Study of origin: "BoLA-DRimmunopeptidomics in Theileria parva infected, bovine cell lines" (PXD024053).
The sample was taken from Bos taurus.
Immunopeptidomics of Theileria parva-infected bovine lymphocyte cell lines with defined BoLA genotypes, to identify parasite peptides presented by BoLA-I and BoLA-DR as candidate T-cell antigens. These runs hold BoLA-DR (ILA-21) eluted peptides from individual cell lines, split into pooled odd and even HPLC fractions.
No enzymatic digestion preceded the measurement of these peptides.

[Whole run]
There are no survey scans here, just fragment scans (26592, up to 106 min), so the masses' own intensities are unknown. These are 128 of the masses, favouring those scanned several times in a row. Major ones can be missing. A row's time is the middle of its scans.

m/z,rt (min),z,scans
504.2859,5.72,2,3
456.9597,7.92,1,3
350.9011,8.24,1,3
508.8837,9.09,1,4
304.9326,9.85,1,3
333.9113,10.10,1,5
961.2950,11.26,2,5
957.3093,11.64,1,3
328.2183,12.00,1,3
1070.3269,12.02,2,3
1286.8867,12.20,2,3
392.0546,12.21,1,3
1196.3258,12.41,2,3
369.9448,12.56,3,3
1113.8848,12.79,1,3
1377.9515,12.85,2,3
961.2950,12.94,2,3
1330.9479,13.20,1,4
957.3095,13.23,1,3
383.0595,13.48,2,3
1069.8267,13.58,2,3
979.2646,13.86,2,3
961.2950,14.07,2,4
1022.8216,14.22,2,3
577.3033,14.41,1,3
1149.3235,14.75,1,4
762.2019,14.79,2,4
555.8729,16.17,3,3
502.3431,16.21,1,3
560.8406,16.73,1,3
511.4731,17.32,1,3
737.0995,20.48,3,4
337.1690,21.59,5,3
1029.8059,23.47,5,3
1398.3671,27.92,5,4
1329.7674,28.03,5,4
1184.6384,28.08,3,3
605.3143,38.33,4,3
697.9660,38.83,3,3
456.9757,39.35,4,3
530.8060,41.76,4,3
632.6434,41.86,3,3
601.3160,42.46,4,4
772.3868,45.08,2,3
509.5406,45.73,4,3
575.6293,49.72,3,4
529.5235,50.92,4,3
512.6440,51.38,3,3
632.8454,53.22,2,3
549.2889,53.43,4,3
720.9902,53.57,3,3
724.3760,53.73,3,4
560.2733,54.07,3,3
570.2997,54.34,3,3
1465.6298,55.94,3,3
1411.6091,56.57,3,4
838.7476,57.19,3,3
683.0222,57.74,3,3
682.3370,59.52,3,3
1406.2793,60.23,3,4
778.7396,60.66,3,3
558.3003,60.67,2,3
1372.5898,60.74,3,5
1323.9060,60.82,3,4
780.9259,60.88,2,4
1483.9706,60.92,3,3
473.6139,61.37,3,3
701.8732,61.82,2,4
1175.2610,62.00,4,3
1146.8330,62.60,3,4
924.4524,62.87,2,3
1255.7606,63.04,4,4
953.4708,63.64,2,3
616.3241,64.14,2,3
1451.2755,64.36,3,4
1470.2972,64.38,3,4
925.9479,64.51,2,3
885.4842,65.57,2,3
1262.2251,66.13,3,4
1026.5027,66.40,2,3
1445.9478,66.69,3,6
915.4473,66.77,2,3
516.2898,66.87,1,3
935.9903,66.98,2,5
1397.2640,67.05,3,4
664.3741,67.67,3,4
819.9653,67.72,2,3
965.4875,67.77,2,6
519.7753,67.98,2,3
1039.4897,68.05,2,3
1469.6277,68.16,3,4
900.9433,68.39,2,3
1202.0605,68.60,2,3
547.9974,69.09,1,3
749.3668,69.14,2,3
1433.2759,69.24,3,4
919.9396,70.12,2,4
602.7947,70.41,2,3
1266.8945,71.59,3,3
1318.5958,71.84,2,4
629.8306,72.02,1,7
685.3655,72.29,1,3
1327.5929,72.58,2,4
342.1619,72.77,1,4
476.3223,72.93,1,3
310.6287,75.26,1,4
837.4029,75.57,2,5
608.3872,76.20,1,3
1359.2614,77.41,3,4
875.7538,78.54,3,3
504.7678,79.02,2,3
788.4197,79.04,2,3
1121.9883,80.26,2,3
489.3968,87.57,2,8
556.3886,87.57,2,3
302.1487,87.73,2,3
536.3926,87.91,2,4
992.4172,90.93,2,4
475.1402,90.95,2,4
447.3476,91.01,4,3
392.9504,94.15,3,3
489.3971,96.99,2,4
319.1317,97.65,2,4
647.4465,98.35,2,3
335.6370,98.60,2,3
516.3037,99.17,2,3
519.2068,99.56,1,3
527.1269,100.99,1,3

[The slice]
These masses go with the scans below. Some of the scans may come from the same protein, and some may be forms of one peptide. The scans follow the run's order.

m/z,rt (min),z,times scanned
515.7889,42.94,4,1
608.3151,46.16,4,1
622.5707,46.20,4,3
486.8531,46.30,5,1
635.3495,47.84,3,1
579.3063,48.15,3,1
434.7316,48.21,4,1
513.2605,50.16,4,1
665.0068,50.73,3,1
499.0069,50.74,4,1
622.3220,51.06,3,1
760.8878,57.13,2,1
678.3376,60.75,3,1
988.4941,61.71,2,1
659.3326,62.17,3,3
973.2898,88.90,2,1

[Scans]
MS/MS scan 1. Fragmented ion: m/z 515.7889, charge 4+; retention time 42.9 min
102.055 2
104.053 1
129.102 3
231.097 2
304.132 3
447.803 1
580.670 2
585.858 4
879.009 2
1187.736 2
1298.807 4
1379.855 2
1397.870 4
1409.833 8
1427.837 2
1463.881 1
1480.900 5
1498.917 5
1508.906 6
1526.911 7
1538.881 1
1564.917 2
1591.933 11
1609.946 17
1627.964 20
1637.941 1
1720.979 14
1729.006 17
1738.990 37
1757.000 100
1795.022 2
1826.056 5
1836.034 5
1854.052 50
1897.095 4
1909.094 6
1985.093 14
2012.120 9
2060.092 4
Peaks accounted for:
102.06: imm(E)
104.05: imm(M)
231.10: int(TE)
304.13: y3+
447.80: b7++
585.86: b9++
879.01: b14++
1298.81: b10+
1379.86: b11-H2O+
1397.87: b11+
1480.90: b12-H2O+
1498.92: b12+
1609.95: b13-H2O+
1627.96: b13+
1729.01: a14+
1738.99: b14-H2O+
1757.00: b14+
1826.06: a15+
1836.03: b15-H2O+
1854.05: b15+
1985.09: b16+
Sequence: RKVRLIQFEKVTEEPMG
Probability correct: 0.99
Next best: n/a

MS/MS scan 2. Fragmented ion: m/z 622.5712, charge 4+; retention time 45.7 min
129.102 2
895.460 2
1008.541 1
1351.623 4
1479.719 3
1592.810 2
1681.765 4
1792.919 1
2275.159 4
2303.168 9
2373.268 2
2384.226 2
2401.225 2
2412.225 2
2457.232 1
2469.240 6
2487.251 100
Peaks accounted for:
895.46: b8+
1008.54: b9+
1351.62: y11+
1479.72: y12+
1592.81: y13+
1792.92: y15+
2275.16: b19+
2303.17: y19+
2384.23: a20+
2412.23: b20+
2487.25: p+
Sequence: SPPRQESIIKYELLYREGDHG
Probability correct: 0.90
Next best: n/a

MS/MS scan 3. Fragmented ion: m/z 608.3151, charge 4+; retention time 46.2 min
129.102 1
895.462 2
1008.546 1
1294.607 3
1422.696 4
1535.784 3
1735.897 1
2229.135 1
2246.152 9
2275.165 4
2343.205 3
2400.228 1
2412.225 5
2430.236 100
Compared with scan 2, the neutral mass is about 57.02 Da lighter. Shared peaks include scan 2's b8+, b9+ and b19+. Moved by the same mass: scan 2's y11+ to 1294.61 (y10+ here), y12+ to 1422.70 (y11+ here), y13+ to 1535.78 (y12+ here), y15+ to 1735.90 (y14+ here), y19+ to 2246.15 (y18+ here).
Peaks accounted for:
895.46: b8+
1008.55: b9+
1294.61: y10+
1422.70: y11+
1535.78: y12+
1735.90: y14+
2229.14: y18-NH3+
2246.15: y18+
2275.17: b19+
2343.21: y19+
2430.24: p+
Sequence: SPPRQESIIKYELLYREGDH
Probability correct: 0.90
Next best: n/a

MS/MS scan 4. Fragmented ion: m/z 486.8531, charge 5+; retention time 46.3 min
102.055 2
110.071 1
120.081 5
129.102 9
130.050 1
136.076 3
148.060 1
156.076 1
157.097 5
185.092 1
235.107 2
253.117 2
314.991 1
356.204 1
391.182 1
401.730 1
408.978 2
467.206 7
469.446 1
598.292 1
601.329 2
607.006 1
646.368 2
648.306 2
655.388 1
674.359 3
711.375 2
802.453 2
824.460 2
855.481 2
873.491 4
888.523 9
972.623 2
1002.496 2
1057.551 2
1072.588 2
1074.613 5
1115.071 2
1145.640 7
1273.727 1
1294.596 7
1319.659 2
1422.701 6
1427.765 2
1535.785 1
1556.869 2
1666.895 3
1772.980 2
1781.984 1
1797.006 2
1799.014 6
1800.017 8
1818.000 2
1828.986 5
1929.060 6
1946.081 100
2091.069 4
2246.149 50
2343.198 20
The same neutral mass as scan 3, in a different charge state and at about the same time. Recurring here: that scan's y10+, y11+, y12+, y18+ and y19+.
Peaks accounted for:
102.06: imm(E)
110.07: imm(H)
136.08: imm(Y)
156.08: y1+
157.10: a2+
185.09: b2+
469.45: y19^5
598.29: int(PRQES)
711.38: int(PRQESI)
1002.50: y8+
1115.07: y18-NH3++
1294.60: y10+
1422.70: y11+
1535.79: y12+
2246.15: y18+
2343.20: y19+
Sequence: SPPRQESIIKYELLYREGDH
Probability correct: 0.90
Next best: n/a
Another precursor seems to contribute: FGERALKAWSVARLSQK (4+), giving b6+ 674.36, b7+ 802.45, b8+ 873.49, y8+ 888.52, y10+ 1145.64, y11+ 1273.73, y16+ 1800.02

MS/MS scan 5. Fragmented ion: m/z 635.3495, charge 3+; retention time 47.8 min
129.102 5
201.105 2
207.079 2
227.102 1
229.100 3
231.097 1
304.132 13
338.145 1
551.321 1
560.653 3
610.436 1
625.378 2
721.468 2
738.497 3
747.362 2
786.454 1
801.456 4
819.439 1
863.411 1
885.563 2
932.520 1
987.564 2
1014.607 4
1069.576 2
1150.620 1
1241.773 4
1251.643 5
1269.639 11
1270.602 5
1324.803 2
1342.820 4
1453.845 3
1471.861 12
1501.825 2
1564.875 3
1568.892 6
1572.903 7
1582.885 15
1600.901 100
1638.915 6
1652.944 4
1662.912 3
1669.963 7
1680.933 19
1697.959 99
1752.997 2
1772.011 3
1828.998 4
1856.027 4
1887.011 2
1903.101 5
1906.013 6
Against scan 1, this peptide measures about 156.10 Da lighter. Recurring here: that scan's y3+. Shifted by that mass: scan 1's b11+ to 1241.77 (b10+ here), b12+ to 1342.82 (b11+ here), b13+ to 1471.86 (b12+ here), b14+ to 1600.90 (b13+ here), b15+ to 1697.96 (b14+ here).
Peaks accounted for:
201.11: int(PM-CO)
207.08: y2+
227.10: int(EP)
229.10: int(PM)
231.10: int(TE)
304.13: y3+
610.44: b5+
721.47: b6-NH3+
738.50: b6+
885.56: b7+
1014.61: b8+
1241.77: b10+
1324.80: b11-H2O+
1342.82: b11+
1453.85: b12-H2O+
1471.86: b12+
1572.90: a13+
1582.89: b13-H2O+
1600.90: b13+
1669.96: a14+
1680.93: b14-NH3+
1697.96: b14+
1829.00: b15+
Sequence: KVRLIQFEKVTEEPMG
Probability correct: 0.99
Next best: n/a

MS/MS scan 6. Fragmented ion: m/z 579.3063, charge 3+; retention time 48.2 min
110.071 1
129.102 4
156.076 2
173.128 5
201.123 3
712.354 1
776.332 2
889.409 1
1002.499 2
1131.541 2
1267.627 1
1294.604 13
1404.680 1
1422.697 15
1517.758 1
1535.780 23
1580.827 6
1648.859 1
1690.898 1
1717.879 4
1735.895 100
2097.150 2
Relative to scan 4, this peptide measures about 694.33 Da lighter. Recurring here: that scan's y1+, y8+, y10+, y11+ and y12+. Moved by the same mass: that scan's y19+ to 1648.86 (y13+ here).
Peaks accounted for:
110.07: imm(H)
156.08: y1+
173.13: a2+
201.12: b2+
776.33: y6+
889.41: y7+
1002.50: y8+
1131.54: y9+
1294.60: y10+
1404.68: y11-H2O+
1422.70: y11+
1517.76: y12-H2O+
1535.78: y12+
1580.83: b13+
1648.86: y13+
1735.90: p+
Sequence: SIIKYELLYREGDH
Probability correct: 0.99
Next best: n/a

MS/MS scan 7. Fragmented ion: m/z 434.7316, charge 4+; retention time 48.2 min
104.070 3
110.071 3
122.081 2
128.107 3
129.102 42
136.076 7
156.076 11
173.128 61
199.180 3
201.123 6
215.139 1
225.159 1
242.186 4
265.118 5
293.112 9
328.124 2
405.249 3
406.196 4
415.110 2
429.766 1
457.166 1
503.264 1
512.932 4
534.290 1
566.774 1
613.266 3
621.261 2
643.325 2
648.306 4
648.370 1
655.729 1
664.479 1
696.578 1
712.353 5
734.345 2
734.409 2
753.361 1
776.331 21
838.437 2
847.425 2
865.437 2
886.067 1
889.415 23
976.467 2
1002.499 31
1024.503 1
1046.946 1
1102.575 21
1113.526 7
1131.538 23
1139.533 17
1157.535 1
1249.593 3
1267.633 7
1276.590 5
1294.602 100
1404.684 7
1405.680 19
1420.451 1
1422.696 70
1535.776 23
Same neutral mass as scan 6, in a different charge state and at about the same time. Shared peaks include that scan's y1+, y6+, y7+, y8+, y9+, y10+, y11+ and y12+.
Peaks accounted for:
110.07: imm(H)
136.08: imm(Y)
156.08: y1+
173.13: a2+
201.12: b2+
242.19: int(IK)
265.12: int(YE-CO)
293.11: int(YE)
328.12: y3+
405.25: int(IKY)
406.20: int(YEL)
457.17: y4+
534.29: int(IKYE)
613.27: y5+
734.41: b6+
776.33: y6+
889.42: y7+
1002.50: y8+
1113.53: y9-H2O+
1131.54: y9+
1276.59: y10-H2O+
1294.60: y10+
1404.68: y11-H2O+
1405.68: y11-NH3+
1422.70: y11+
1535.78: y12+
Sequence: SIIKYELLYREGDH
Probability correct: 0.99
Next best: n/a

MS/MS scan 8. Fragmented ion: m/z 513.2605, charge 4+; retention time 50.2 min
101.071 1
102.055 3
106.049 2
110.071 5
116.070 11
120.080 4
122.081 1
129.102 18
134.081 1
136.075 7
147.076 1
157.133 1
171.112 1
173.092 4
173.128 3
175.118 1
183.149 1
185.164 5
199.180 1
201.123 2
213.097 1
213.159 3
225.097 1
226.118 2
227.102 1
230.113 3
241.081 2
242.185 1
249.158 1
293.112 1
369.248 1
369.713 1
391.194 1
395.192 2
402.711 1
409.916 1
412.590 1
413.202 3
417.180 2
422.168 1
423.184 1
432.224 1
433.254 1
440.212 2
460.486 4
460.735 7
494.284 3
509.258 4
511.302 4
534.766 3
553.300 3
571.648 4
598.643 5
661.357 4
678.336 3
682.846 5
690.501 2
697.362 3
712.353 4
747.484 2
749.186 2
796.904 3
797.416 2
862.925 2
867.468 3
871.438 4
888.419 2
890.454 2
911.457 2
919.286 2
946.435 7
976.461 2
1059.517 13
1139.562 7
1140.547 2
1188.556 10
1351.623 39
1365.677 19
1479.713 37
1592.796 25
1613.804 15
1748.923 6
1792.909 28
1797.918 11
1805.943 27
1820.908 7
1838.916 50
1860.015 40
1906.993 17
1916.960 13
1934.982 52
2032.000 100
Compared with scan 2, the neutral mass is about 437.24 Da lighter. Recurring here: scan 2's y11+, y12+, y13+ and y15+.
Peaks accounted for:
101.07: a1+
102.06: imm(E)
110.07: imm(H)
136.08: imm(Y)
213.10: y2+
230.11: a2+
241.08: b2-NH3+
417.18: y7++
433.25: int(LYR)
440.21: b4-H2O+
553.30: b5-H2O+
796.90: y13++
946.44: y8+
1059.52: y9+
1188.56: y10+
1351.62: y11+
1479.71: y12+
1592.80: y13+
1792.91: y15+
1820.91: b15-NH3+
Sequence: QESIIKYELLYREGDHG
Probability correct: 0.99
Next best: n/a

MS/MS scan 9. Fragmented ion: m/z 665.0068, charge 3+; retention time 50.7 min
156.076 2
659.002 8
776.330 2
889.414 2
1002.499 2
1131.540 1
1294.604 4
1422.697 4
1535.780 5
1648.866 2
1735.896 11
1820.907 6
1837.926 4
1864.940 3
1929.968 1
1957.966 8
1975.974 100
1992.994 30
Relative to scan 8, the neutral mass is about 57.01 Da lighter. Moved by the same mass: that scan's y8+ to 889.41 (y7+ here), y9+ to 1002.50 (y8+ here), y10+ to 1131.54 (y9+ here), y11+ to 1294.60 (y10+ here), y12+ to 1422.70 (y11+ here).
Peaks accounted for:
156.08: y1+
659.00: p-H2O+++
776.33: y6+
889.41: y7+
1002.50: y8+
1131.54: y9+
1294.60: y10+
1422.70: y11+
1535.78: y12+
1648.87: y13+
1735.90: y14+
1820.91: b15-NH3+
1837.93: b15+
1864.94: y15+
1992.99: p+
Sequence: QESIIKYELLYREGDH
Probability correct: 0.99
Next best: n/a

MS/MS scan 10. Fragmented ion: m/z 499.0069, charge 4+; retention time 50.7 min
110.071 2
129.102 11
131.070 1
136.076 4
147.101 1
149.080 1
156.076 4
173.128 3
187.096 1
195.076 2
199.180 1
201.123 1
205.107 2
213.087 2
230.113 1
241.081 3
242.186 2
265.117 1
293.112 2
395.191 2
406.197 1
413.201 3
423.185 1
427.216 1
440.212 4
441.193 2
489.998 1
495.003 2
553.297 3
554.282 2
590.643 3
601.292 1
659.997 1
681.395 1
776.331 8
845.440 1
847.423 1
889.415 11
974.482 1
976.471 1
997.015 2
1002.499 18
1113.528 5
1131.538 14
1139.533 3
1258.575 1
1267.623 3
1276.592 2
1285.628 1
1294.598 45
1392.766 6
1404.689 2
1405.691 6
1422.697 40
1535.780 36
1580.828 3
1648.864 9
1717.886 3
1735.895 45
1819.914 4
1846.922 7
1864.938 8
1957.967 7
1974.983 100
The same neutral mass as scan 9, at another charge and at about the same time. Recurring here: scan 9's y8+, y9+, y10+, y11+, y12+, y13+, y14+ and y15+.
Peaks accounted for:
110.07: imm(H)
136.08: imm(Y)
156.08: y1+
173.13: int(SI-CO)
201.12: int(SI)
230.11: a2+
241.08: b2-NH3+
242.19: int(IK)
265.12: int(YE-CO)
293.11: int(YE)
406.20: int(YEL)
440.21: b4-H2O+
441.19: b4-NH3+
553.30: b5-H2O+
554.28: b5-NH3+
681.40: b6-H2O+
776.33: y6+
845.44: b7-NH3+
889.42: y7+
974.48: b8-NH3+
1002.50: y8+
1113.53: y9-H2O+
1131.54: y9+
1276.59: y10-H2O+
1294.60: y10+
1404.69: y11-H2O+
1422.70: y11+
1535.78: y12+
1648.86: y13+
1717.89: y14-H2O+
1735.90: y14+
1819.91: b15-H2O+
1846.92: y15-H2O+
1864.94: y15+
Sequence: QESIIKYELLYREGDH
Probability correct: 0.99
Next best: n/a

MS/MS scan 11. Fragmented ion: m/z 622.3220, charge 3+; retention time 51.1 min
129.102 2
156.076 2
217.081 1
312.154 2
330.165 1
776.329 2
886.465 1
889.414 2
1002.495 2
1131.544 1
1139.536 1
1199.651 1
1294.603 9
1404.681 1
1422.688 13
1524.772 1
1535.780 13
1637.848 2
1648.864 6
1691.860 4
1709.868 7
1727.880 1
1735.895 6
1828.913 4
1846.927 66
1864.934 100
Relative to scan 10, the neutral mass is about 128.05 Da lighter. The peaks in common include that scan's y7+, y8+, y9+, y10+, y11+, y12+, y13+ and y14+.
Peaks accounted for:
156.08: y1+
217.08: b2+
312.15: b3-H2O+
330.17: b3+
776.33: y6+
889.41: y7+
1002.50: y8+
1131.54: y9+
1294.60: y10+
1404.68: y11-H2O+
1422.69: y11+
1535.78: y12+
1648.86: y13+
1691.86: b14-H2O+
1709.87: b14+
1735.90: y14+
1864.93: p+
Sequence: ESIIKYELLYREGDH
Probability correct: 0.99
Next best: n/a

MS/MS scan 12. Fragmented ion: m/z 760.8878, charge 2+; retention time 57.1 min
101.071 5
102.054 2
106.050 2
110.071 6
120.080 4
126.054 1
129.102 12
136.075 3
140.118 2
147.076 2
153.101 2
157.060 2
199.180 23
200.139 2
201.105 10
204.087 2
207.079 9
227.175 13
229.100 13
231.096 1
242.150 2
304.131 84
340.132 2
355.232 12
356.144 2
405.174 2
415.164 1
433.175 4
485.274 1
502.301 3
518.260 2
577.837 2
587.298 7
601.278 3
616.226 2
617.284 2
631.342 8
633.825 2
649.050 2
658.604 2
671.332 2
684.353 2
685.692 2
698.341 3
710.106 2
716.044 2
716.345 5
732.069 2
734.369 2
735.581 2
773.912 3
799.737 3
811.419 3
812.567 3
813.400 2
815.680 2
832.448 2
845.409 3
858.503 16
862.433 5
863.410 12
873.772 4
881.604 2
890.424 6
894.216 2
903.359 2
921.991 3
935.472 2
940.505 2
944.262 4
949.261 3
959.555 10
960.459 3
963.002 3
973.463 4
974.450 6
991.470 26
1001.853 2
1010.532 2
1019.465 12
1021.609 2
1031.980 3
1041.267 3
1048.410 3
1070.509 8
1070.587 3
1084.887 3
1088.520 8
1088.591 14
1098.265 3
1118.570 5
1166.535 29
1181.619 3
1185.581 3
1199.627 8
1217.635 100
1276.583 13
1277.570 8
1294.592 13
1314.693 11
Relative to scan 5, the neutral mass is about 383.27 Da lighter. The peaks in common include scan 5's y2+ and y3+. Shifted by that mass: scan 5's b5+ to 227.18 (b2+ here), b6+ to 355.23 (b3+ here), b7+ to 502.30 (b4+ here), b8+ to 631.34 (b5+ here), b10+ to 858.50 (b7+ here).
Peaks accounted for:
101.07: imm(Q)
102.05: imm(E)
120.08: imm(F)
199.18: a2+
201.11: int(PM-CO)
207.08: y2+
227.18: b2+
229.10: int(PM)
231.10: int(TE)
242.15: int(IQ)
304.13: y3+
355.23: b3+
356.14: int(EEP)
405.17: int(QFE)
415.16: y4-H2O+
433.18: y4+
485.27: b4-NH3+
502.30: b4+
518.26: int(IQFE)
631.34: b5+
858.50: b7+
890.42: y8+
959.56: b8+
1019.47: y9+
1070.59: b9-H2O+
1088.59: b9+
1166.54: y10+
1199.63: b10-H2O+
1217.64: b10+
1276.58: y11-H2O+
1277.57: y11-NH3+
1294.59: y11+
1314.69: b11+
Sequence: LIQFEKVTEEPMG
Probability correct: 0.99
Next best: n/a

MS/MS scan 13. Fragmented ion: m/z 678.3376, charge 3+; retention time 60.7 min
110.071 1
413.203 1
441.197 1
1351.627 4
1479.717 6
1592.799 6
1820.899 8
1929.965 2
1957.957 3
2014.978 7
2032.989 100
Relative to scan 8, this peptide measures about 17.02 Da lighter. Recurring here: that scan's y11+, y12+ and y13+.
Peaks accounted for:
110.07: imm(H)
413.20: a4+
441.20: b4+
1351.63: y11+
1479.72: y12+
1592.80: y13+
1820.90: b15+
1929.97: a16+
1957.96: b16+
2032.99: p+
Sequence: (pyro)-QESIIKYELLYREGDHG
Probability correct: 0.90
Next best: n/a

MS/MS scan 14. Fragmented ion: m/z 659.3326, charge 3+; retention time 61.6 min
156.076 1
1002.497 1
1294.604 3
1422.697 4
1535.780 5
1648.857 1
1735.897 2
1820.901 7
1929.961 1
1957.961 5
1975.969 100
Against scan 10, this peptide measures about 17.02 Da lighter. The peaks in common include scan 10's y1+, y8+, y10+, y11+, y12+ and y14+.
Peaks accounted for:
156.08: y1+
1002.50: y8+
1294.60: y10+
1422.70: y11+
1535.78: y12+
1648.86: b13+
1735.90: y14+
1820.90: b15+
1975.97: p+
Sequence: (pyro)-QESIIKYELLYREGDH
Probability correct: 0.90
Next best: n/a

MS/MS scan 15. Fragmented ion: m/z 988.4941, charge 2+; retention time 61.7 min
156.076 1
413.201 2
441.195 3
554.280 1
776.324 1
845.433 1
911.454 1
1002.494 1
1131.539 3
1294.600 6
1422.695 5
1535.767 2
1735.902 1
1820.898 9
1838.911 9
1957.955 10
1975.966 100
The same neutral mass as scan 14, in a different charge state and at about the same time. The peaks in common include scan 14's b15+, y1+, y8+, y10+, y11+, y12+ and y14+.
Peaks accounted for:
156.08: y1+
413.20: a4+
441.20: b4+
554.28: b5+
776.32: y6+
845.43: b7+
1002.49: y8+
1131.54: y9+
1294.60: y10+
1422.70: y11+
1535.77: y12+
1735.90: y14+
1820.90: b15+
1975.97: p+
Sequence: (pyro)-QESIIKYELLYREGDH
Probability correct: 0.99
Next best: n/a

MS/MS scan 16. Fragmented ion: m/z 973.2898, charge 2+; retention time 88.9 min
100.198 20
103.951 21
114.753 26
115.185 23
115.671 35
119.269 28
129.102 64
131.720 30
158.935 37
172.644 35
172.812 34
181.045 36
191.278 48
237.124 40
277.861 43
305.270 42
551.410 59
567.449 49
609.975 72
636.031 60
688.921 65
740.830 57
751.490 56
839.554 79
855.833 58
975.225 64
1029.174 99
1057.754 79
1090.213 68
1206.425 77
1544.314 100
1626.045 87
Peaks accounted for: no assignments
Sequence: unidentified

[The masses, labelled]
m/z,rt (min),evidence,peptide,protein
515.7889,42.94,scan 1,RKVRLIQFEKVTEEPMG,MPP1
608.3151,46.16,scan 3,SPPRQESIIKYELLYREGDH,PTPRS
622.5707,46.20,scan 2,SPPRQESIIKYELLYREGDHG,PTPRS
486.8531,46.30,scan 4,SPPRQESIIKYELLYREGDH,PTPRS
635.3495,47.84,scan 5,KVRLIQFEKVTEEPMG,MPP1
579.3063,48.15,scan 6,SIIKYELLYREGDH,PTPRS
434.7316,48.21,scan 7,SIIKYELLYREGDH,PTPRS
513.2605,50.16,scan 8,QESIIKYELLYREGDHG,PTPRS
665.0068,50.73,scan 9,QESIIKYELLYREGDH,PTPRS
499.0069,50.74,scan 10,QESIIKYELLYREGDH,PTPRS
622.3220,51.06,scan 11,ESIIKYELLYREGDH,PTPRS
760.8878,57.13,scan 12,LIQFEKVTEEPMG,MPP1
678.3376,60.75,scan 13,(pyro)-QESIIKYELLYREGDHG,PTPRS
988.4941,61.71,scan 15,(pyro)-QESIIKYELLYREGDH,PTPRS
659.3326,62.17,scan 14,(pyro)-QESIIKYELLYREGDH,PTPRS
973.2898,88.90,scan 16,unknown,-

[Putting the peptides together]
- Scans 1, 5 and 12: 3 peptides of 55 kDa erythrocyte membrane protein (MPP1, Q17QN6). These scans cover residues 67-83 of its 466 residues.
- Scans 2, 3, 4, 6, 7, 8, 9, 10, 11, 13, 14 and 15: 6 peptides of protein-tyrosine-phosphatase (PTPRS, E1BIU8). These scans cover residues 597-617 of its 1990 residues.